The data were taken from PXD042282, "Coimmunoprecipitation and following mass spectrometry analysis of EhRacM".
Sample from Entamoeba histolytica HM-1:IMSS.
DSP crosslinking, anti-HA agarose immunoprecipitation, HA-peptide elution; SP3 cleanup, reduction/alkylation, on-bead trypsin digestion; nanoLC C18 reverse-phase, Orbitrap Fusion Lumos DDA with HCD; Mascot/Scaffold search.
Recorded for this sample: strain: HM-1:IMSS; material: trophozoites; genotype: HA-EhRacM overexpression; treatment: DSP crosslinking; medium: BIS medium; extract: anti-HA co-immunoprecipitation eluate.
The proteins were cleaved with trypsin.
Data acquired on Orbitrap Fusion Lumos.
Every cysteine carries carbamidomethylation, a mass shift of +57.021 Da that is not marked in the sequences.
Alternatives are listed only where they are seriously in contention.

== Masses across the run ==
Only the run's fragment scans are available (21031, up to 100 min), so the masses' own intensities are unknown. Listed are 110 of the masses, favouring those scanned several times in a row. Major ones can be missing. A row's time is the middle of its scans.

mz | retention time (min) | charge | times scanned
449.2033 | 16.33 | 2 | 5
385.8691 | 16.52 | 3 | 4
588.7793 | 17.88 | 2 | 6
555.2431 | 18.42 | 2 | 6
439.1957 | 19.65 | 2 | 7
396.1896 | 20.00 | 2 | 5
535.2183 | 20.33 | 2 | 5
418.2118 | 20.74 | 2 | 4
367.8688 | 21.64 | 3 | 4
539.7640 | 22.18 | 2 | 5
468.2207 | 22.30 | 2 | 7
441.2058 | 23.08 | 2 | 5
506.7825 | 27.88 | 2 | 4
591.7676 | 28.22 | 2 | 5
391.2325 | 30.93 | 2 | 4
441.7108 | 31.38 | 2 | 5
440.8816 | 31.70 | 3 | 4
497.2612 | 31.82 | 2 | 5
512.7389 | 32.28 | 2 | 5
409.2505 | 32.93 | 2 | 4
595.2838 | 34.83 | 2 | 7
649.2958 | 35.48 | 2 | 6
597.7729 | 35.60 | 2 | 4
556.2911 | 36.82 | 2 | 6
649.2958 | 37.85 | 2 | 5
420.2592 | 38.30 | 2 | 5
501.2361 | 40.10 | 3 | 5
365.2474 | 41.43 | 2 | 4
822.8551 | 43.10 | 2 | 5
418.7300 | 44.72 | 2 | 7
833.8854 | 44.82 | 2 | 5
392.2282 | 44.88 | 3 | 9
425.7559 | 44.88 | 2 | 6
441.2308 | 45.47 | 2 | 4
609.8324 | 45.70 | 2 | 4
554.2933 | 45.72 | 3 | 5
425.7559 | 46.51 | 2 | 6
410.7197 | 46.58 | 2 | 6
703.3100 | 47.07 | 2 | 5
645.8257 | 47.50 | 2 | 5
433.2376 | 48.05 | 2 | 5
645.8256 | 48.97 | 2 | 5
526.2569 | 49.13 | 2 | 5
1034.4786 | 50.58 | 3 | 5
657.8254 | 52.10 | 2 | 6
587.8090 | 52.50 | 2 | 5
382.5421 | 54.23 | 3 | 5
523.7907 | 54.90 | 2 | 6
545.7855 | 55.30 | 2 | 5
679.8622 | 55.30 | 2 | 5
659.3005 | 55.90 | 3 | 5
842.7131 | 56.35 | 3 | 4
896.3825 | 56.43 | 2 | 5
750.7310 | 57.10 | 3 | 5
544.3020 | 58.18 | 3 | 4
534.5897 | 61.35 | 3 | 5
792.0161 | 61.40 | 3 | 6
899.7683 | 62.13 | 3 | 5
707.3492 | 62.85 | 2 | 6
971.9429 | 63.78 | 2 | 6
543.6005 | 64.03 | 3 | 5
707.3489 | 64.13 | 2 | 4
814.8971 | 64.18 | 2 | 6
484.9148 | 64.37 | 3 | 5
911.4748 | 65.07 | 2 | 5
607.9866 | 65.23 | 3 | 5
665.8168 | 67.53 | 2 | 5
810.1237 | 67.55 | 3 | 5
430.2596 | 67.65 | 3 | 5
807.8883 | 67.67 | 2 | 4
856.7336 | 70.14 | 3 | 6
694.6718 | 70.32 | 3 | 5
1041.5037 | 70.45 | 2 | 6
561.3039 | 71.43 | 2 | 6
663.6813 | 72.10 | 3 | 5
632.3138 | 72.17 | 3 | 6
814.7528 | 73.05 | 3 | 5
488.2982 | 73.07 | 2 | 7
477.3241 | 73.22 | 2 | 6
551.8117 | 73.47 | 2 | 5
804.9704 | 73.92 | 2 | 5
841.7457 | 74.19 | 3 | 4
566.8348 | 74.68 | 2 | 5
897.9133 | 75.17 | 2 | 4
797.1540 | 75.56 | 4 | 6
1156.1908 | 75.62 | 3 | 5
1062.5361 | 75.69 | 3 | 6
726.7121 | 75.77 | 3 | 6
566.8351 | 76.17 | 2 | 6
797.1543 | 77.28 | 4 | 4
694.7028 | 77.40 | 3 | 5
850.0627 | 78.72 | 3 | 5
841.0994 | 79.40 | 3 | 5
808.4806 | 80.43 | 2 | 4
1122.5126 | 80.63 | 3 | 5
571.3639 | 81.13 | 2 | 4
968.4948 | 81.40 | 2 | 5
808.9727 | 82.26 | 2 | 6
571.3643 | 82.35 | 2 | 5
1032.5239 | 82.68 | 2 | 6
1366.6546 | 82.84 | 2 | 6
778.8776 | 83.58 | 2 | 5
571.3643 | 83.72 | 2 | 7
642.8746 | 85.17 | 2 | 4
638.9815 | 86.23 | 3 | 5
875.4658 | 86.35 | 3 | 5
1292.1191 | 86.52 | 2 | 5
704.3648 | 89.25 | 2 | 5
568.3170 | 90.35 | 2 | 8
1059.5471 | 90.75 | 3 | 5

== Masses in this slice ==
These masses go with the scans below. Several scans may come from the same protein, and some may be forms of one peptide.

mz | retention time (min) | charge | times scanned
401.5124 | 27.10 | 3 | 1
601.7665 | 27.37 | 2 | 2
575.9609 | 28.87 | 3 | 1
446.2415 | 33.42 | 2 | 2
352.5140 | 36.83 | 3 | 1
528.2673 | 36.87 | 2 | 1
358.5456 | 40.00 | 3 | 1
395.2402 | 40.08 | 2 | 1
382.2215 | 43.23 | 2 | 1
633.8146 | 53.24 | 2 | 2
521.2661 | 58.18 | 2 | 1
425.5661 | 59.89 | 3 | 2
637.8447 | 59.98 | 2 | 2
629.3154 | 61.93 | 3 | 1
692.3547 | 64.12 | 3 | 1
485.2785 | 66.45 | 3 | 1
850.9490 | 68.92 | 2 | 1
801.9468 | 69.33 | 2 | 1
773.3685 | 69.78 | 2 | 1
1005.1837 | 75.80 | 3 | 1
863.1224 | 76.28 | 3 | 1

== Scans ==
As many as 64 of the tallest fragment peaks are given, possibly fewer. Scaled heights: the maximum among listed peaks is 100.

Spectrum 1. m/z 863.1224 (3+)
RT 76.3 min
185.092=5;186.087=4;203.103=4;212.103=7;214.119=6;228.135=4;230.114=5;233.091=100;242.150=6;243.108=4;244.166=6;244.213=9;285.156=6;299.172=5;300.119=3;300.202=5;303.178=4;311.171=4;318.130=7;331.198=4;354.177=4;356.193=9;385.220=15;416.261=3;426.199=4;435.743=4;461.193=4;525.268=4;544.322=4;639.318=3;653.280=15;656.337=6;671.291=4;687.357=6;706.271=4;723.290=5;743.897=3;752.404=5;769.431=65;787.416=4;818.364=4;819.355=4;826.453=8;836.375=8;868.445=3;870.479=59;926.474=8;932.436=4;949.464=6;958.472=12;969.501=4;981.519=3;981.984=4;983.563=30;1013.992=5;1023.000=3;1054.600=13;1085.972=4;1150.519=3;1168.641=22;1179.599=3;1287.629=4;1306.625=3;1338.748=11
Candidate peptides:
* TTDYNQLINSVGINAITPQQIQR - very high
From: Tryptophanyl-tRNA synthetase (EHI_110680, C4LUB5)
Fragment matches: {"303.178": "y(2)", "416.261": "y(3)", "544.322": "y(4)", "769.431": "y(6)", "385.220": "y(6)²⁺", "870.479": "y(7)", "435.743": "y(7)²⁺", "983.563": "y(8)", "1054.600": "y(9)", "1168.641": "y(10)", "1338.748": "y(12)", "203.103": "b(2)", "318.130": "b(3)", "723.290": "b(6)", "836.375": "b(7)", "949.464": "b(8)", "1306.625": "b(12)", "752.404": "y(6)-NH3", "185.092": "b(2)-H2O", "300.119": "b(3)-H2O", "706.271": "b(6)-NH3", "818.364": "b(7)-H2O", "819.355": "b(7)-NH3", "932.436": "b(8)-NH3", "186.087": "int(NA)", "228.135": "int(IN)", "242.150": "int(QL)", "243.108": "int(NQ)", "285.156": "int(GIN)", "299.172": "int(INA)", "354.177": "int(PQQ)", "356.193": "int(NQL)"}

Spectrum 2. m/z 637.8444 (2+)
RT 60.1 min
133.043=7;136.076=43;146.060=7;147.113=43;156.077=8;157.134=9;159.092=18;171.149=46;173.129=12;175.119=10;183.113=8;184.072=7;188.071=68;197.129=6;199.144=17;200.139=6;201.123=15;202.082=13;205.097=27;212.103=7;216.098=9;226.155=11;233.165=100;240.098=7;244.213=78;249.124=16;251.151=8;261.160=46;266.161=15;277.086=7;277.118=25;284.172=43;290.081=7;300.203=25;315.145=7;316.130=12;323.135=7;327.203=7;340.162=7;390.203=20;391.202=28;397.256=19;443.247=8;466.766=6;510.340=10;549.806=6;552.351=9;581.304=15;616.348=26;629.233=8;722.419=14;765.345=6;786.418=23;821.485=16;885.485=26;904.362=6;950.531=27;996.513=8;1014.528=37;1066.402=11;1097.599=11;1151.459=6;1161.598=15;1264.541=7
Candidate peptides:
* IFEVM(+15.99)EIIHK - very high
From: NAD(FAD)-dependent dehydrogenase, putative (EHI_099700, C4M6H3)
Fragment matches: {"147.113": "y(1)", "284.172": "y(2)", "397.256": "y(3)", "510.340": "y(4)", "786.418": "y(6)", "885.485": "y(7)", "443.247": "y(7)²⁺", "1014.528": "y(8)", "1161.598": "y(9)", "581.304": "y(9)²⁺", "261.160": "b(2)", "390.203": "b(3)", "765.345": "b(6)", "266.161": "y(2)-H2O", "722.419": "y(6)-CH4SO", "821.485": "y(7)-CH4SO", "950.531": "y(8)-CH4SO", "996.513": "y(8)-H2O", "1097.599": "y(9)-CH4SO", "233.165": "a(2)"}

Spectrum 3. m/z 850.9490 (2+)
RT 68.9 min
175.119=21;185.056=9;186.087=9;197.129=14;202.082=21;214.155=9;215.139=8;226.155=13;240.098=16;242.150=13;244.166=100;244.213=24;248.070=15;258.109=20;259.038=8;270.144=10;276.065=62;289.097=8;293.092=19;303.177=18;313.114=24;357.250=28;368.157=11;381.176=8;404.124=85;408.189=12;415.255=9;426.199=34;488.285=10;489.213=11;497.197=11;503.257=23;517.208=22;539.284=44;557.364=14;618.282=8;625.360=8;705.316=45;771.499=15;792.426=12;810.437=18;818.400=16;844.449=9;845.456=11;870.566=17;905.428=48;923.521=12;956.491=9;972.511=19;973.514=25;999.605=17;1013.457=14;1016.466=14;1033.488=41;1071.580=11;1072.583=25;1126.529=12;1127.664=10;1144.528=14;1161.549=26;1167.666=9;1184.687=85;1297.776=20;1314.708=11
Candidate peptides:
* DCQIGQEVTLTVIPK - very high
From: NAD(FAD)-dependent dehydrogenase, putative (EHI_099700, C4M6H3)
Fragment matches: {"244.166": "y(2)", "357.250": "y(3)", "557.364": "y(5)", "771.499": "y(7)", "870.566": "y(8)", "999.605": "y(9)", "1127.664": "y(10)", "1184.687": "y(11)", "1297.776": "y(12)", "276.065": "b(2)", "404.124": "b(3)", "517.208": "b(4)", "1144.528": "b(10)", "226.155": "y(2)-H2O", "1167.666": "y(11)-NH3", "1126.529": "b(10)-H2O", "248.070": "a(2)", "489.213": "a(4)", "415.255": "int(VTLT)"}
Looks chimeric with: EQQELVQQLDALER (2+, m/z 849.94): y(1) 175.119, b(2) 258.109, y(4) 488.285, y(7) 844.449, y(8) 972.511, y(9) 1071.580

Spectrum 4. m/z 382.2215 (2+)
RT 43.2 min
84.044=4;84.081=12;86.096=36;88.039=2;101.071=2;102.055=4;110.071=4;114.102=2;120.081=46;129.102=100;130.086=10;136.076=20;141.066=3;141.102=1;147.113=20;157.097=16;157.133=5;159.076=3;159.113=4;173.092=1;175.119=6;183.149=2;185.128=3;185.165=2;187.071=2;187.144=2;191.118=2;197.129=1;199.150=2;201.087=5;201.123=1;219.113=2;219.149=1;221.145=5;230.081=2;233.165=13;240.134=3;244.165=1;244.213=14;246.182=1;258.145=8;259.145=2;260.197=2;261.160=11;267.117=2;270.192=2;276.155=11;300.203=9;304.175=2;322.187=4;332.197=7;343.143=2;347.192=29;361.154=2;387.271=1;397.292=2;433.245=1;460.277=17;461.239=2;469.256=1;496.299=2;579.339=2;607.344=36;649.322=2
Candidate peptides:
* GVFLAEK - high
From: Tryptophanyl-tRNA synthetase (EHI_110680, C4LUB5)
Fragment matches: {"147.113": "y(1)", "276.155": "y(2)", "347.192": "y(3)", "460.277": "y(4)", "607.344": "y(5)", "304.175": "y(5)²⁺", "157.097": "b(2)", "130.086": "y(1)-NH3", "258.145": "y(2)-H2O", "129.102": "a(2)", "157.133": "int(LA-CO)", "173.092": "int(AE-CO)", "185.128": "int(LA)", "201.087": "int(AE)", "233.165": "int(FL-CO)", "261.160": "int(FL)", "332.197": "int(FLA)", "461.239": "int(FLAE)", "84.044": "immonium E-H2O", "84.081": "immonium K-NH3", "86.096": "immonium L/I", "102.055": "immonium E", "120.081": "immonium F"}

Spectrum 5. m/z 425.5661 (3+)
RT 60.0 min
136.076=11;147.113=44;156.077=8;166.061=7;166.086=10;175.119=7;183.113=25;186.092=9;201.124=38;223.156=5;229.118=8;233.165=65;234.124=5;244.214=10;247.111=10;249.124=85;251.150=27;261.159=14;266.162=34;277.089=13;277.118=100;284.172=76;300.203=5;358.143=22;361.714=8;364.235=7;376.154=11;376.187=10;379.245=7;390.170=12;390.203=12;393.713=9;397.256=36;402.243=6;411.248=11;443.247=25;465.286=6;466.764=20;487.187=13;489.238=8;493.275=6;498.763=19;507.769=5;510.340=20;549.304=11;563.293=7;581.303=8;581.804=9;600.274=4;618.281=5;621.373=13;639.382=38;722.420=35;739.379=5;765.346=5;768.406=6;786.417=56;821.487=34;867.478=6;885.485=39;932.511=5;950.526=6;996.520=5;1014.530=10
Same neutral mass as scan 2, in a different charge state and at about the same time. The peaks in common include scan 2's y(2), y(3), y(4), y(6), y(7), y(7)²⁺, y(8) and y(9)²⁺.
Candidate peptides:
* IFEVM(+15.99)EIIHK - very high
From: NAD(FAD)-dependent dehydrogenase, putative (EHI_099700, C4M6H3)
Fragment matches: {"147.113": "y(1)", "284.172": "y(2)", "397.256": "y(3)", "510.340": "y(4)", "639.382": "y(5)", "786.417": "y(6)", "393.713": "y(6)²⁺", "885.485": "y(7)", "443.247": "y(7)²⁺", "1014.530": "y(8)", "507.769": "y(8)²⁺", "581.303": "y(9)²⁺", "261.159": "b(2)", "390.203": "b(3)", "765.346": "b(6)", "266.162": "y(2)-H2O", "379.245": "y(3)-H2O", "621.373": "y(5)-H2O", "722.420": "y(6)-CH4SO", "768.406": "y(6)-H2O", "361.714": "y(6)-CH4SO²⁺", "821.487": "y(7)-CH4SO", "867.478": "y(7)-H2O", "411.248": "y(7)-CH4SO²⁺", "950.526": "y(8)-CH4SO", "996.520": "y(8)-H2O", "498.763": "y(8)-H2O²⁺", "549.304": "y(9)-CH4SO²⁺", "233.165": "a(2)", "201.124": "int(EV-CO)", "223.156": "int(IH-CO)", "229.118": "int(EV)", "247.111": "int(VM(+15.99))", "249.124": "int(FE-CO)", "251.150": "int(IH)", "277.118": "int(FE)", "358.143": "int(EVM(+15.99)-H2O)", "364.235": "int(IIH)", "376.154": "int(EVM(+15.99))", "376.187": "int(FEV)", "390.170": "int(M(+15.99)EI)", "489.238": "int(VM(+15.99)EI)", "493.275": "int(EIIH)", "581.804": "y(9)²⁺ 13C"}

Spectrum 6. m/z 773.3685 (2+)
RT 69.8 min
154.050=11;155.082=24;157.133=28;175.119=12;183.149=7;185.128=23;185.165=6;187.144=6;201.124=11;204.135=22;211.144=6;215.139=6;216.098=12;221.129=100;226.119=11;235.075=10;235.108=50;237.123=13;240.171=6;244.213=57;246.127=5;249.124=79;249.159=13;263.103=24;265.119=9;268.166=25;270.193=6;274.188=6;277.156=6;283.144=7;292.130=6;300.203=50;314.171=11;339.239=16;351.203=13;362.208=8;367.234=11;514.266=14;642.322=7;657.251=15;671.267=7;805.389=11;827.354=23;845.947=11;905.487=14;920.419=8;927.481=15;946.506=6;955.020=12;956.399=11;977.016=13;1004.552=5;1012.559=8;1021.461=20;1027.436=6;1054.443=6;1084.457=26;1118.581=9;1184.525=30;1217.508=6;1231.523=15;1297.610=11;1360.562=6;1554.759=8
Candidate peptides:
* TFIYTDYQYFGK - very high
From: Tryptophanyl-tRNA synthetase (EHI_110680, C4LUB5)
Fragment matches: {"204.135": "y(2)", "351.203": "y(3)", "514.266": "y(4)", "642.322": "y(5)", "805.389": "y(6)", "920.419": "y(7)", "1021.461": "y(8)", "1184.525": "y(9)", "1297.610": "y(10)", "249.124": "b(2)", "362.208": "b(3)", "221.129": "a(2)"}

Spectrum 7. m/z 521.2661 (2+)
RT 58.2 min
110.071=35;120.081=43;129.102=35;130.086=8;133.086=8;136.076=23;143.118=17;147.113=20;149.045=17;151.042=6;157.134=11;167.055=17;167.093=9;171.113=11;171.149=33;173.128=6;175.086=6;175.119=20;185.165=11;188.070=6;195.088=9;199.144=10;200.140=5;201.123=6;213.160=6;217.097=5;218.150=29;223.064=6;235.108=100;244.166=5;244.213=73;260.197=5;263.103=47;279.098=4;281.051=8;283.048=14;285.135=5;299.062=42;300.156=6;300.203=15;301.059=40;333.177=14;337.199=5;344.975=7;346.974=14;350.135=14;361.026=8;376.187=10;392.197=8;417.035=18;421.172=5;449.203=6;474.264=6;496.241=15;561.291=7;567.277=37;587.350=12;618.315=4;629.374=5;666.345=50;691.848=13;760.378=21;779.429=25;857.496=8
Candidate peptides:
* DFIVAYDAK - very high
From: Tryptophanyl-tRNA synthetase (EHI_110680, C4LUB5)
Fragment matches: {"147.113": "y(1)", "218.150": "y(2)", "333.177": "y(3)", "496.241": "y(4)", "567.277": "y(5)", "666.345": "y(6)", "779.429": "y(7)", "263.103": "b(2)", "376.187": "b(3)", "129.102": "y(1)-H2O", "130.086": "y(1)-NH3", "200.140": "y(2)-H2O", "201.123": "y(2)-NH3", "235.108": "a(2)", "350.135": "int(AYD)", "421.172": "int(AYDA)", "449.203": "int(VAYD)", "120.081": "immonium F", "136.076": "immonium Y"}

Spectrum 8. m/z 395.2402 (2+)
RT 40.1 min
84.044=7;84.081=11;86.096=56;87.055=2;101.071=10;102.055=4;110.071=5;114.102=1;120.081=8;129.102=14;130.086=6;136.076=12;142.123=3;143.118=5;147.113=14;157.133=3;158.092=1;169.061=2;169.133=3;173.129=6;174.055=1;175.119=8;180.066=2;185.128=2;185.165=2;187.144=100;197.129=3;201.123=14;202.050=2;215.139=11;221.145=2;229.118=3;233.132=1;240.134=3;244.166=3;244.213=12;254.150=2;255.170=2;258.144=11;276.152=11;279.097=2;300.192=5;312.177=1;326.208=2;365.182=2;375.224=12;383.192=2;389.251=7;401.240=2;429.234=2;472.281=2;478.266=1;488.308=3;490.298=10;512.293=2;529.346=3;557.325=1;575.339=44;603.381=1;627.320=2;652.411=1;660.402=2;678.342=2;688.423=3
Candidate peptides:
* TISLVEK - very high
From: Tryptophanyl-tRNA synthetase (EHI_110680, C4LUB5)
Fragment matches: {"147.113": "y(1)", "276.152": "y(2)", "375.224": "y(3)", "488.308": "y(4)", "575.339": "y(5)", "688.423": "y(6)", "215.139": "b(2)", "129.102": "y(1)-H2O", "130.086": "y(1)-NH3", "258.144": "y(2)-H2O", "557.325": "y(5)-H2O", "197.129": "b(2)-H2O", "187.144": "a(2)", "173.129": "int(IS-CO)", "201.123": "int(IS)", "229.118": "int(VE)", "300.192": "int(SLV)", "429.234": "int(SLVE)", "84.044": "immonium E-H2O", "84.081": "immonium K-NH3", "86.096": "immonium L/I", "102.055": "immonium E"}

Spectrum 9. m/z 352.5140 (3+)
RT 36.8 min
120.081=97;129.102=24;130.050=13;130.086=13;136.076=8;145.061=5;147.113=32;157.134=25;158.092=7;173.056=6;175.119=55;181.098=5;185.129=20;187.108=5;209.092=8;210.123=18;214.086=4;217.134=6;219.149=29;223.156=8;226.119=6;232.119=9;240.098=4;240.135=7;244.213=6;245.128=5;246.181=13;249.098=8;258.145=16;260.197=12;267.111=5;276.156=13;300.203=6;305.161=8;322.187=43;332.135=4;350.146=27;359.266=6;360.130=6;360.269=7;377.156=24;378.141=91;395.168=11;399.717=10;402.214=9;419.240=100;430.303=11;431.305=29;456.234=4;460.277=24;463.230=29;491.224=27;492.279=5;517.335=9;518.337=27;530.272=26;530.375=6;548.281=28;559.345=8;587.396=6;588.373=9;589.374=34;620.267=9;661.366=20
Candidate peptides:
* QEHIEPFR - very high
From: NAD(FAD)-dependent dehydrogenase, putative (EHI_099700, C4M6H3)
Fragment matches: {"175.119": "y(1)", "322.187": "y(2)", "419.240": "y(3)", "210.123": "y(3)²⁺", "548.281": "y(4)", "661.366": "y(5)", "399.717": "y(6)²⁺", "395.168": "b(3)", "158.092": "y(1)-NH3", "305.161": "y(2)-NH3", "402.214": "y(3)-NH3", "530.272": "y(4)-H2O", "240.098": "b(2)-H2O", "377.156": "b(3)-H2O", "378.141": "b(3)-NH3", "491.224": "b(4)-NH3", "620.267": "b(5)-NH3", "217.134": "int(PF-CO)", "245.128": "int(PF)", "249.098": "int(EH-H2O)", "267.111": "int(EH)", "120.081": "immonium F"}

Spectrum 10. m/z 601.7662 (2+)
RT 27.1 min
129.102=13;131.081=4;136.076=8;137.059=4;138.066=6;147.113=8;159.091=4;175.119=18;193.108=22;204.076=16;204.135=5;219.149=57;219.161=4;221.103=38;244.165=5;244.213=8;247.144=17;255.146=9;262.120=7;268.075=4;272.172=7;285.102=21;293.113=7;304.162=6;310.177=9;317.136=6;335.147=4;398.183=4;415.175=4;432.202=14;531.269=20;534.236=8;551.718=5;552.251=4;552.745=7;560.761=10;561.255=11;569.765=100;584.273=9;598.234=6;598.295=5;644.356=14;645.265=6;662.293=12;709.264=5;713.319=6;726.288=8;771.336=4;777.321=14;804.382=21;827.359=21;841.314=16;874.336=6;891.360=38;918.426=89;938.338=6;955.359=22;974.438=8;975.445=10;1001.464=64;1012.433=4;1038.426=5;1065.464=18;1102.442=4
Candidate peptides:
* HM(+15.99)NCIVCPR - very high
From: NAD(FAD)-dependent dehydrogenase, putative (EHI_099700, C4M6H3)
Fragment matches: {"175.119": "y(1)", "272.172": "y(2)", "432.202": "y(3)", "531.269": "y(4)", "644.356": "y(5)", "804.382": "y(6)", "918.426": "y(7)", "1065.464": "y(8)", "285.102": "b(2)", "771.336": "b(6)", "255.146": "y(2)-NH3", "415.175": "y(3)-NH3", "1001.464": "y(8)-CH4SO", "221.103": "b(2)-CH4SO", "335.147": "b(3)-CH4SO", "569.765": "p-CH4SO²⁺"}
Looks chimeric with: VFNDQM(+15.99)M(+15.99)ER (2+, m/z 601.25): b(2) 247.144, y(2) 304.162, y(4) 598.234, y(5) 726.288, y(6) 841.314, y(7) 955.359

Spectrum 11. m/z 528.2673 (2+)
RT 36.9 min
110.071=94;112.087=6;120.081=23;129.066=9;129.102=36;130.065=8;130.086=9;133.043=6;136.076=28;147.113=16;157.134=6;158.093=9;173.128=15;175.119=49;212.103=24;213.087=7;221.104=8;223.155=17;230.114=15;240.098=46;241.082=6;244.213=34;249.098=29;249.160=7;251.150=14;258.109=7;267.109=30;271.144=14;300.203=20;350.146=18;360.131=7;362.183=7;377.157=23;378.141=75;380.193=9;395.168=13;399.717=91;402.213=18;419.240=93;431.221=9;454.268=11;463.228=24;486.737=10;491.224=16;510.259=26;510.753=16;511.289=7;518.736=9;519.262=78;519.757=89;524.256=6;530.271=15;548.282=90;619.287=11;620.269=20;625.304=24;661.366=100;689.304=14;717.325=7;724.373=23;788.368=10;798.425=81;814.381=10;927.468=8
The same neutral mass as scan 9, at another charge and at about the same time. Shared peaks include that scan's b(3), y(1), y(3), y(4), y(5) and y(6)²⁺.
Candidate peptides:
* QEHIEPFR - very high
From: NAD(FAD)-dependent dehydrogenase, putative (EHI_099700, C4M6H3)
Fragment matches: {"175.119": "y(1)", "419.240": "y(3)", "548.282": "y(4)", "661.366": "y(5)", "798.425": "y(6)", "399.717": "y(6)²⁺", "927.468": "y(7)", "258.109": "b(2)", "395.168": "b(3)", "158.093": "y(1)-NH3", "402.213": "y(3)-NH3", "530.271": "y(4)-H2O", "240.098": "b(2)-H2O", "241.082": "b(2)-NH3", "377.157": "b(3)-H2O", "378.141": "b(3)-NH3", "491.224": "b(4)-NH3", "619.287": "b(5)-H2O", "620.269": "b(5)-NH3", "717.325": "b(6)-NH3", "230.114": "a(2)", "519.262": "p-H2O²⁺", "519.757": "p-NH3²⁺", "223.155": "int(HI-CO)", "249.098": "int(EH-H2O)", "251.150": "int(HI)", "267.109": "int(EH)", "362.183": "int(EHI-H2O)", "380.193": "int(EHI)", "110.071": "immonium H", "112.087": "immonium R-NH3", "120.081": "immonium F"}

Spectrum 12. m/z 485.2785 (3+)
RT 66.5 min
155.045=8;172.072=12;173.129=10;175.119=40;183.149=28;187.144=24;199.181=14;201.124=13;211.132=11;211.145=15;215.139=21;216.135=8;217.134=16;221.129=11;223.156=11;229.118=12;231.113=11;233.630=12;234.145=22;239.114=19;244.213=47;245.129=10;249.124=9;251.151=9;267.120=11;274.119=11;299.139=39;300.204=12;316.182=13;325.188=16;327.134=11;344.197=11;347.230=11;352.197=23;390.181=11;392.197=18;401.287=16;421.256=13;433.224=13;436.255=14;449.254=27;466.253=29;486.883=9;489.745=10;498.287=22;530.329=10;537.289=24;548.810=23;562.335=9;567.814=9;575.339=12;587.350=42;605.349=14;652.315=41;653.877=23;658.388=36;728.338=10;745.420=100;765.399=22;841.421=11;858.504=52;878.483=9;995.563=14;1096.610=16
Candidate peptides:
* FPITHLSAGELLR - very high
From: UMP-CMP kinase, putative (EHI_044740, C4LT93)
Fragment matches: {"175.119": "y(1)", "401.287": "y(3)", "530.329": "y(4)", "587.350": "y(5)", "658.388": "y(6)", "745.420": "y(7)", "858.504": "y(8)", "995.563": "y(9)", "498.287": "y(9)²⁺", "1096.610": "y(10)", "548.810": "y(10)²⁺", "605.349": "y(11)²⁺", "653.877": "y(12)²⁺", "436.255": "y(12)³⁺", "245.129": "b(2)", "217.134": "a(2)", "352.197": "int(ITH)", "449.254": "int(PITH)", "562.335": "int(PITHL)"}
Looks chimeric with: YYFTIIDAPGHR (3+, m/z 484.92): b(2) 327.134, y(4) 466.253, y(5) 537.289, y(6) 652.315, y(7) 765.399, y(8) 878.483

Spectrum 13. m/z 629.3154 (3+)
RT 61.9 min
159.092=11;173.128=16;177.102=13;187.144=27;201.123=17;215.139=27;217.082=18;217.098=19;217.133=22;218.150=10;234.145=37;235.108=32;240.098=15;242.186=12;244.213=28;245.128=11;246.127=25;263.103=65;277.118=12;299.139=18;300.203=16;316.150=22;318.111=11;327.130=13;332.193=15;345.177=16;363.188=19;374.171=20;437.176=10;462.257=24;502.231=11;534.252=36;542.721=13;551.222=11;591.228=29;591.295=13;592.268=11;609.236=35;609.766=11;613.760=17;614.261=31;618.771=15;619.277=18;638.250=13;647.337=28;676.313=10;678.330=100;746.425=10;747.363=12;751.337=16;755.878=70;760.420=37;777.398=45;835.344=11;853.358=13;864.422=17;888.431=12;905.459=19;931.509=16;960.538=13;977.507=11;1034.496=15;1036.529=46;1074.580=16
Candidate peptides:
* FDIPSDHNSILLSDNAK - very high
From: Tryptophanyl-tRNA synthetase (EHI_110680, C4LUB5)
Fragment matches: {"218.150": "y(2)", "332.193": "y(3)", "534.252": "y(5)", "647.337": "y(6)", "760.420": "y(7)", "960.538": "y(9)", "1074.580": "y(10)", "755.878": "y(14)²⁺", "263.103": "b(2)", "201.123": "y(2)-NH3", "747.363": "y(14)-NH3²⁺", "235.108": "a(2)", "316.150": "int(LSD)", "437.176": "int(PSDH)", "551.222": "int(PSDHN)", "638.250": "int(PSDHNS)"}
Looks chimeric with: CLSM(+15.99)TPFEQVSEVESK (3+, m/z 629.62): y(2) 234.145, y(3) 363.188, y(4) 462.257, y(5) 591.295, b(5) 609.236, y(6) 678.330, y(7) 777.398, b(7) 853.358, y(8) 905.459, y(9) 1034.496

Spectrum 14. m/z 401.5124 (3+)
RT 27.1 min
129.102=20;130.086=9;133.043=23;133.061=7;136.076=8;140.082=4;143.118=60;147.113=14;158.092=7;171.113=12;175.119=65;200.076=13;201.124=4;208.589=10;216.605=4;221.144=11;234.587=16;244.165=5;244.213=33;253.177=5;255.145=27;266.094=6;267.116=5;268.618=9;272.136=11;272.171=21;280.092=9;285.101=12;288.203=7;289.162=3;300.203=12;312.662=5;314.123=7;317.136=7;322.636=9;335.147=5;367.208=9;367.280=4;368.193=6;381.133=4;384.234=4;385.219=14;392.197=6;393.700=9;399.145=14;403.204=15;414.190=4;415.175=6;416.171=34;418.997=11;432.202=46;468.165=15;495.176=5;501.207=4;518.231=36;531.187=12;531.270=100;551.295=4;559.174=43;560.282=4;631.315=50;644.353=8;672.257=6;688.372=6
Same neutral mass as scan 10, at another charge and at about the same time. The peaks in common include scan 10's b(2), y(1), y(2), y(3), y(4) and y(5).
Candidate peptides:
* HM(+15.99)NCIVCPR - very high
From: NAD(FAD)-dependent dehydrogenase, putative (EHI_099700, C4M6H3)
Fragment matches: {"175.119": "y(1)", "272.171": "y(2)", "432.202": "y(3)", "216.605": "y(3)²⁺", "531.270": "y(4)", "644.353": "y(5)", "285.101": "b(2)", "399.145": "b(3)", "200.076": "b(3)²⁺", "559.174": "b(4)", "280.092": "b(4)²⁺", "672.257": "b(5)", "158.092": "y(1)-NH3", "255.145": "y(2)-NH3", "414.190": "y(3)-H2O", "415.175": "y(3)-NH3", "335.147": "b(3)-CH4SO", "381.133": "b(3)-H2O", "495.176": "b(4)-CH4SO", "133.043": "immonium C(cam)"}

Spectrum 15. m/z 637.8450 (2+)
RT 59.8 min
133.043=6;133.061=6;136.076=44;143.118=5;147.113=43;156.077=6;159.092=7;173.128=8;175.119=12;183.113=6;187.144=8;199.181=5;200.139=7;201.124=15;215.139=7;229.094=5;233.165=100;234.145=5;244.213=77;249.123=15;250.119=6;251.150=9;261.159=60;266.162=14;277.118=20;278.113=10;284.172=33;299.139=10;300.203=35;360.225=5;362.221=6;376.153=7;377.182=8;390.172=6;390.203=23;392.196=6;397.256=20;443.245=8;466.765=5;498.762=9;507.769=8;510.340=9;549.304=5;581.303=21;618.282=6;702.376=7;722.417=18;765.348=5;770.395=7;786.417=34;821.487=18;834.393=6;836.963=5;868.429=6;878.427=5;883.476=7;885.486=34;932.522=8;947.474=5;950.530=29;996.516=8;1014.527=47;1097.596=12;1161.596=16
The same neutral mass as scan 5, in a different charge state and at about the same time. The peaks in common include scan 5's y(3), y(4), y(6), y(7), y(7)²⁺, y(8), y(8)²⁺ and y(9)²⁺.
Candidate peptides:
* IFEVM(+15.99)EIIHK - very high
From: NAD(FAD)-dependent dehydrogenase, putative (EHI_099700, C4M6H3)
Fragment matches: {"147.113": "y(1)", "284.172": "y(2)", "397.256": "y(3)", "510.340": "y(4)", "786.417": "y(6)", "885.486": "y(7)", "443.245": "y(7)²⁺", "1014.527": "y(8)", "507.769": "y(8)²⁺", "1161.596": "y(9)", "581.303": "y(9)²⁺", "261.159": "b(2)", "390.203": "b(3)", "765.348": "b(6)", "878.427": "b(7)", "266.162": "y(2)-H2O", "722.417": "y(6)-CH4SO", "821.487": "y(7)-CH4SO", "950.530": "y(8)-CH4SO", "996.516": "y(8)-H2O", "498.762": "y(8)-H2O²⁺", "1097.596": "y(9)-CH4SO", "549.304": "y(9)-CH4SO²⁺", "233.165": "a(2)", "249.123": "int(FE-CO)", "251.150": "int(IH)", "277.118": "int(FE)", "376.153": "int(EVM(+15.99))", "390.172": "int(M(+15.99)EI)"}

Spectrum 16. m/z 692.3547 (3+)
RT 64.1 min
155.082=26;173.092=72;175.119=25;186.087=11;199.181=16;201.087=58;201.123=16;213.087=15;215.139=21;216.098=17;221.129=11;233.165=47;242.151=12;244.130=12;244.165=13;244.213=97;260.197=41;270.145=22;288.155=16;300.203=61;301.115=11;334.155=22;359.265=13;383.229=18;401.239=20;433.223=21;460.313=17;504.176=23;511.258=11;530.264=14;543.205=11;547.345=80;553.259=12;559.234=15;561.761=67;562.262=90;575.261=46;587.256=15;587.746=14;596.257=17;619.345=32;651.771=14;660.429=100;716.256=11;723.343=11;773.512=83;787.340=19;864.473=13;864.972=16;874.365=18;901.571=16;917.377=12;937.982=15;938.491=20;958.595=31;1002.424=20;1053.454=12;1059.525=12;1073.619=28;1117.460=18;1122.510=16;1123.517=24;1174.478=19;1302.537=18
Candidate peptides:
* AEM(+15.99)ARPDSQDGQLISSLIK - very high
From: UMP-CMP kinase, putative (EHI_044740, C4LT93)
Fragment matches: {"260.197": "y(2)", "460.313": "y(4)", "547.345": "y(5)", "660.429": "y(6)", "773.512": "y(7)", "901.571": "y(8)", "958.595": "y(9)", "1073.619": "y(10)", "864.473": "y(16)²⁺", "937.982": "y(17)²⁺", "201.087": "b(2)", "575.261": "b(5)", "787.340": "b(7)", "874.365": "b(8)", "1002.424": "b(9)", "1117.460": "b(10)", "559.234": "b(10)²⁺", "1174.478": "b(11)", "587.746": "b(11)²⁺", "1302.537": "b(12)", "651.771": "b(12)²⁺", "723.343": "b(7)-CH4SO", "1053.454": "b(10)-CH4SO", "173.092": "a(2)", "186.087": "int(GQ)", "201.123": "int(IS)", "213.087": "int(PD)", "216.098": "int(SQ)", "242.151": "int(QL)", "270.145": "int(ISS-H2O)", "288.155": "int(ISS)", "301.115": "int(QDG)", "401.239": "int(LISS)", "543.205": "int(PDSQD)", "864.972": "y(16)²⁺ 13C", "938.491": "y(17)²⁺ 13C"}

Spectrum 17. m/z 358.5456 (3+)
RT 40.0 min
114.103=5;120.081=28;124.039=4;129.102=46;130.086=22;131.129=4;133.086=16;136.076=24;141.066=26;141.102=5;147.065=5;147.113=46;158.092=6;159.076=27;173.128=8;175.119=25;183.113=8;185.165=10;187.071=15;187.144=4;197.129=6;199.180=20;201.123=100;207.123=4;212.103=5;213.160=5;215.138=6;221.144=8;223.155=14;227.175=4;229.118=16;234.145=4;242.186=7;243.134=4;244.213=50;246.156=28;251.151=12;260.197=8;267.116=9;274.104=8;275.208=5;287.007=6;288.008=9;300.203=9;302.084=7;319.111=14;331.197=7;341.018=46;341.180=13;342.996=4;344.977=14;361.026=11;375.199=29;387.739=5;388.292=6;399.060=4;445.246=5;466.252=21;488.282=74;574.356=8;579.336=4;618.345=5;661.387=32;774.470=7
Candidate peptides:
* GELLSGELKK - very high
From: Tryptophanyl-tRNA synthetase (EHI_110680, C4LUB5)
Fragment matches: {"147.113": "y(1)", "275.208": "y(2)", "388.292": "y(3)", "574.356": "y(5)", "661.387": "y(6)", "331.197": "y(6)²⁺", "774.470": "y(7)", "387.739": "y(7)²⁺", "187.071": "b(2)", "129.102": "y(1)-H2O", "130.086": "y(1)-NH3", "159.076": "a(2)"}

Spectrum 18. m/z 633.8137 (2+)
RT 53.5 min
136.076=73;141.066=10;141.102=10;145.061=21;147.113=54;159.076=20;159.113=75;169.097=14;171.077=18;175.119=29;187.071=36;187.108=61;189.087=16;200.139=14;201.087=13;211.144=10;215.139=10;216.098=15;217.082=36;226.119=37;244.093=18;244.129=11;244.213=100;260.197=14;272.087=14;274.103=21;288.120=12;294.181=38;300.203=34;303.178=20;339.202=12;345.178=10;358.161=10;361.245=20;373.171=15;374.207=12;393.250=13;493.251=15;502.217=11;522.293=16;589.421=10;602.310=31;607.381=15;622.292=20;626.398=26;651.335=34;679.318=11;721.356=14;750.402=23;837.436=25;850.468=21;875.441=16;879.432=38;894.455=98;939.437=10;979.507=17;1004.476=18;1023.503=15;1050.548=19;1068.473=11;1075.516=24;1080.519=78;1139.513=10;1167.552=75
Candidate peptides:
* VSGEGSVEEVFK - very high
From: UMP-CMP kinase, putative (EHI_044740, C4LT93)
Fragment matches: {"147.113": "y(1)", "294.181": "y(2)", "393.250": "y(3)", "522.293": "y(4)", "651.335": "y(5)", "750.402": "y(6)", "837.436": "y(7)", "894.455": "y(8)", "1023.503": "y(9)", "1080.519": "y(10)", "1167.552": "y(11)", "187.108": "b(2)", "244.129": "b(3)", "373.171": "b(4)", "169.097": "b(2)-H2O", "226.119": "b(3)-H2O", "159.113": "a(2)", "345.178": "a(4)", "145.061": "int(SG)", "159.076": "int(GE-CO)", "187.071": "int(GE)", "244.093": "int(GEG)", "274.103": "int(SGE)", "358.161": "int(VEE)"}

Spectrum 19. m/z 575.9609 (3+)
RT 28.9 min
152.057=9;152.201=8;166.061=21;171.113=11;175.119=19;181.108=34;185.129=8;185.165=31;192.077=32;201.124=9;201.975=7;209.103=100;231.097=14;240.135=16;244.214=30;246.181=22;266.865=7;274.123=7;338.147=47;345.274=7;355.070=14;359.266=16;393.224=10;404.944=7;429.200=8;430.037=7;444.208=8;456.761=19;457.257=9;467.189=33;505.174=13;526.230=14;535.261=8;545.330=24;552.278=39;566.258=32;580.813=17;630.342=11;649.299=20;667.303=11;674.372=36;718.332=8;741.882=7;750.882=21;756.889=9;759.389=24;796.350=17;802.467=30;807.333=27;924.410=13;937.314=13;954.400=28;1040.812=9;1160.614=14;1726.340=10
Candidate peptides:
* AHEEVTEQKEGEIVK - very high
From: NAD(FAD)-dependent dehydrogenase, putative (EHI_099700, C4M6H3)
Fragment matches: {"246.181": "y(2)", "359.266": "y(3)", "545.330": "y(5)", "674.372": "y(6)", "802.467": "y(7)", "1160.614": "y(10)", "580.813": "y(10)²⁺", "630.342": "y(11)²⁺", "759.389": "y(13)²⁺", "552.278": "y(14)³⁺", "209.103": "b(2)", "338.147": "b(3)", "467.189": "b(4)", "566.258": "b(5)", "667.303": "b(6)", "796.350": "b(7)", "924.410": "b(8)", "393.224": "y(7)-NH3²⁺", "456.761": "y(8)-H2O²⁺", "457.257": "y(8)-NH3²⁺", "750.882": "y(13)-NH3²⁺", "649.299": "b(6)-H2O", "181.108": "a(2)", "201.124": "int(VT)", "231.097": "int(TE)", "429.200": "int(EGEI)", "444.208": "int(KEGE)"}

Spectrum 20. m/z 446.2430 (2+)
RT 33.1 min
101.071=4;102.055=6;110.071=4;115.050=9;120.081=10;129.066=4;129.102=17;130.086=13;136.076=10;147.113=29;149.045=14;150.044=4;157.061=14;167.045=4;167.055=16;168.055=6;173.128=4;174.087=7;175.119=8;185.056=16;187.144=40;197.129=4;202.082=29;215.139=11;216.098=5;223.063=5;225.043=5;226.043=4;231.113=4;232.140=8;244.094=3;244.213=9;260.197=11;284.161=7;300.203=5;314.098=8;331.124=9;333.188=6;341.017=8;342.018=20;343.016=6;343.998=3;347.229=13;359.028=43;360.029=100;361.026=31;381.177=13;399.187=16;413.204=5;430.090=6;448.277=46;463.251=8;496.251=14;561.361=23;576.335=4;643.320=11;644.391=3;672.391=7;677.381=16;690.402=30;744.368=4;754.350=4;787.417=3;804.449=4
Candidate peptides:
* SNEITSIK - very high
From: NAD(FAD)-dependent dehydrogenase, putative (EHI_099700, C4M6H3)
Fragment matches: {"147.113": "y(1)", "260.197": "y(2)", "347.229": "y(3)", "448.277": "y(4)", "561.361": "y(5)", "690.402": "y(6)", "804.449": "y(7)", "202.082": "b(2)", "331.124": "b(3)", "129.102": "y(1)-H2O", "130.086": "y(1)-NH3", "672.391": "y(6)-H2O", "787.417": "y(7)-NH3", "185.056": "b(2)-NH3", "314.098": "b(3)-NH3", "174.087": "a(2)", "102.055": "immonium E"}

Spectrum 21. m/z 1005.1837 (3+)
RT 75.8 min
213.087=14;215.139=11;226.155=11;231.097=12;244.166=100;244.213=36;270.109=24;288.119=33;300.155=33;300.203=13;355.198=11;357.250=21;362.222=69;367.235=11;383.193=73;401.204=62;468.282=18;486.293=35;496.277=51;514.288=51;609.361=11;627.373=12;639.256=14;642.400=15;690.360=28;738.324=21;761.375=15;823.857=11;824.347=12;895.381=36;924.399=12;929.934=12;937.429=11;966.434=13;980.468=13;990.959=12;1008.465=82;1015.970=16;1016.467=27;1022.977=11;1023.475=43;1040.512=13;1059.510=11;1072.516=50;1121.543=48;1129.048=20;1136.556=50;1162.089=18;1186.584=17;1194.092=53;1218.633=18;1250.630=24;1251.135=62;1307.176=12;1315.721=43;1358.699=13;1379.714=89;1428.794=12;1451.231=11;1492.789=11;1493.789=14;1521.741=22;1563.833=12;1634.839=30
Candidate peptides:
* IGETIIGEEEIEHAIPAEM(+15.99)GHVWVIPK - high
From: NAD(FAD)-dependent dehydrogenase, putative (EHI_099700, C4M6H3)
Fragment matches: {"244.166": "y(2)", "357.250": "y(3)", "642.400": "y(5)", "468.282": "y(8)²⁺", "1379.714": "y(12)", "690.360": "y(12)²⁺", "1492.789": "y(13)", "1563.833": "y(14)", "1194.092": "y(21)²⁺", "1250.630": "y(22)²⁺", "1307.176": "y(23)²⁺", "300.155": "b(3)", "401.204": "b(4)", "514.288": "b(5)", "627.373": "b(6)", "1521.741": "b(14)", "761.375": "b(14)²⁺", "1634.839": "b(15)", "1186.584": "b(22)²⁺", "226.155": "y(2)-H2O", "1315.721": "y(12)-CH4SO", "1428.794": "y(13)-CH4SO", "1162.089": "y(21)-CH4SO²⁺", "1218.633": "y(22)-CH4SO²⁺", "383.193": "b(4)-H2O", "496.277": "b(5)-H2O", "609.361": "b(6)-H2O", "1059.510": "b(20)-H2O²⁺", "486.293": "a(5)", "213.087": "int(ET-H2O)", "215.139": "int(TI)", "231.097": "int(ET)", "270.109": "int(GET-H2O)", "288.119": "int(GET)", "639.256": "int(PAEM(+15.99)GH)", "1251.135": "y(22)²⁺ 13C", "1493.789": "y(13) 13C"}

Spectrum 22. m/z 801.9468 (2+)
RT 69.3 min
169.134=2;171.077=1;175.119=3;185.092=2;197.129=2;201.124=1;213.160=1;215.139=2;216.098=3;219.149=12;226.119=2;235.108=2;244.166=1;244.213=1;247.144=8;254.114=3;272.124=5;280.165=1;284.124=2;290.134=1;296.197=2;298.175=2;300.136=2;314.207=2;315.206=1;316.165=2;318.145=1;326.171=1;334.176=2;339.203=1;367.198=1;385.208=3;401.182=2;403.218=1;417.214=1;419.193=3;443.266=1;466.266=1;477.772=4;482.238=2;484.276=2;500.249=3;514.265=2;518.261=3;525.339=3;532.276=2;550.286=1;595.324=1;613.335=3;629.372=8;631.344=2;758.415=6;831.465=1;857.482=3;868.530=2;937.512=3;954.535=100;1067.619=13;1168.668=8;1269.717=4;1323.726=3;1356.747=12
Candidate peptides:
* VFSTTLPVEGGNLIR - very high
From: NAD(FAD)-dependent dehydrogenase, putative (EHI_099700, C4M6H3)
Fragment matches: {"175.119": "y(1)", "629.372": "y(6)", "758.415": "y(7)", "857.482": "y(8)", "954.535": "y(9)", "477.772": "y(9)²⁺", "1067.619": "y(10)", "1168.668": "y(11)", "1269.717": "y(12)", "1356.747": "y(13)", "247.144": "b(2)", "334.176": "b(3)", "937.512": "y(9)-NH3", "316.165": "b(3)-H2O", "417.214": "b(4)-H2O", "518.261": "b(5)-H2O", "631.344": "b(6)-H2O", "219.149": "a(2)", "169.134": "int(PV-CO)", "197.129": "int(PV)", "215.139": "int(TL)", "235.108": "int(FS)", "272.124": "int(STT-H2O)", "290.134": "int(STT)", "326.171": "int(PVE)", "403.218": "int(STTL)"}

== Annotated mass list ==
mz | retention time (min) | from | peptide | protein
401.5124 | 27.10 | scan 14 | HM(+15.99)NCIVCPR | NAD(FAD)-dependent dehydrogenase, putative (C4M6H3)
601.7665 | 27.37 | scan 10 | HM(+15.99)NCIVCPR | NAD(FAD)-dependent dehydrogenase, putative (C4M6H3)
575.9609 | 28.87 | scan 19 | AHEEVTEQKEGEIVK | NAD(FAD)-dependent dehydrogenase, putative (C4M6H3)
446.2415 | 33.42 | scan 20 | SNEITSIK | NAD(FAD)-dependent dehydrogenase, putative (C4M6H3)
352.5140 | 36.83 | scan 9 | QEHIEPFR | NAD(FAD)-dependent dehydrogenase, putative (C4M6H3)
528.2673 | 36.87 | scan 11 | QEHIEPFR | NAD(FAD)-dependent dehydrogenase, putative (C4M6H3)
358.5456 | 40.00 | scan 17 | GELLSGELKK | Tryptophanyl-tRNA synthetase (C4LUB5)
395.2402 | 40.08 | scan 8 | TISLVEK | Tryptophanyl-tRNA synthetase (C4LUB5)
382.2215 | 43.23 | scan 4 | GVFLAEK | Tryptophanyl-tRNA synthetase (C4LUB5)
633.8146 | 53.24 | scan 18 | VSGEGSVEEVFK | UMP-CMP kinase, putative (C4LT93)
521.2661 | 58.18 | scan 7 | DFIVAYDAK | Tryptophanyl-tRNA synthetase (C4LUB5)
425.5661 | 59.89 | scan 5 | IFEVM(+15.99)EIIHK | NAD(FAD)-dependent dehydrogenase, putative (C4M6H3)
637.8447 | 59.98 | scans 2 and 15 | IFEVM(+15.99)EIIHK | NAD(FAD)-dependent dehydrogenase, putative (C4M6H3)
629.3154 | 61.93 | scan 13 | FDIPSDHNSILLSDNAK | Tryptophanyl-tRNA synthetase (C4LUB5)
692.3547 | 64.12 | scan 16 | AEM(+15.99)ARPDSQDGQLISSLIK | UMP-CMP kinase, putative (C4LT93)
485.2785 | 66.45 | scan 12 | FPITHLSAGELLR | UMP-CMP kinase, putative (C4LT93)
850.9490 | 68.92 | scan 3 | DCQIGQEVTLTVIPK | NAD(FAD)-dependent dehydrogenase, putative (C4M6H3)
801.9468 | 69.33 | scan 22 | VFSTTLPVEGGNLIR | NAD(FAD)-dependent dehydrogenase, putative (C4M6H3)
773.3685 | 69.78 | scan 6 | TFIYTDYQYFGK | Tryptophanyl-tRNA synthetase (C4LUB5)
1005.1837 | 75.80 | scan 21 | IGETIIGEEEIEHAIPAEM(+15.99)GHVWVIPK | NAD(FAD)-dependent dehydrogenase, putative (C4M6H3)
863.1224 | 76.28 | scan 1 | TTDYNQLINSVGINAITPQQIQR | Tryptophanyl-tRNA synthetase (C4LUB5)

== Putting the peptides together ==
- Scans 1, 4, 6, 7, 8, 13 and 17: 7 peptides of Tryptophanyl-tRNA synthetase (EHI_110680, C4LUB5). These scans cover residues 19-41, 57-63, 153-164, 168-174, 265-281, 338-347 and 355-363 of its 381 residues.
- Scans 2, 3, 5, 9, 10, 11, 14, 15, 19, 20, 21 and 22: 8 peptides of NAD(FAD)-dependent dehydrogenase, putative (EHI_099700, C4M6H3). These scans cover residues 890-955, 967-974, 987-1009 and 1023-1032 of its 1066 residues.
- Scans 12, 16 and 18: 3 peptides of UMP-CMP kinase, putative (EHI_044740, C4LT93). These scans cover residues 29-60 and 173-184 of its 201 residues.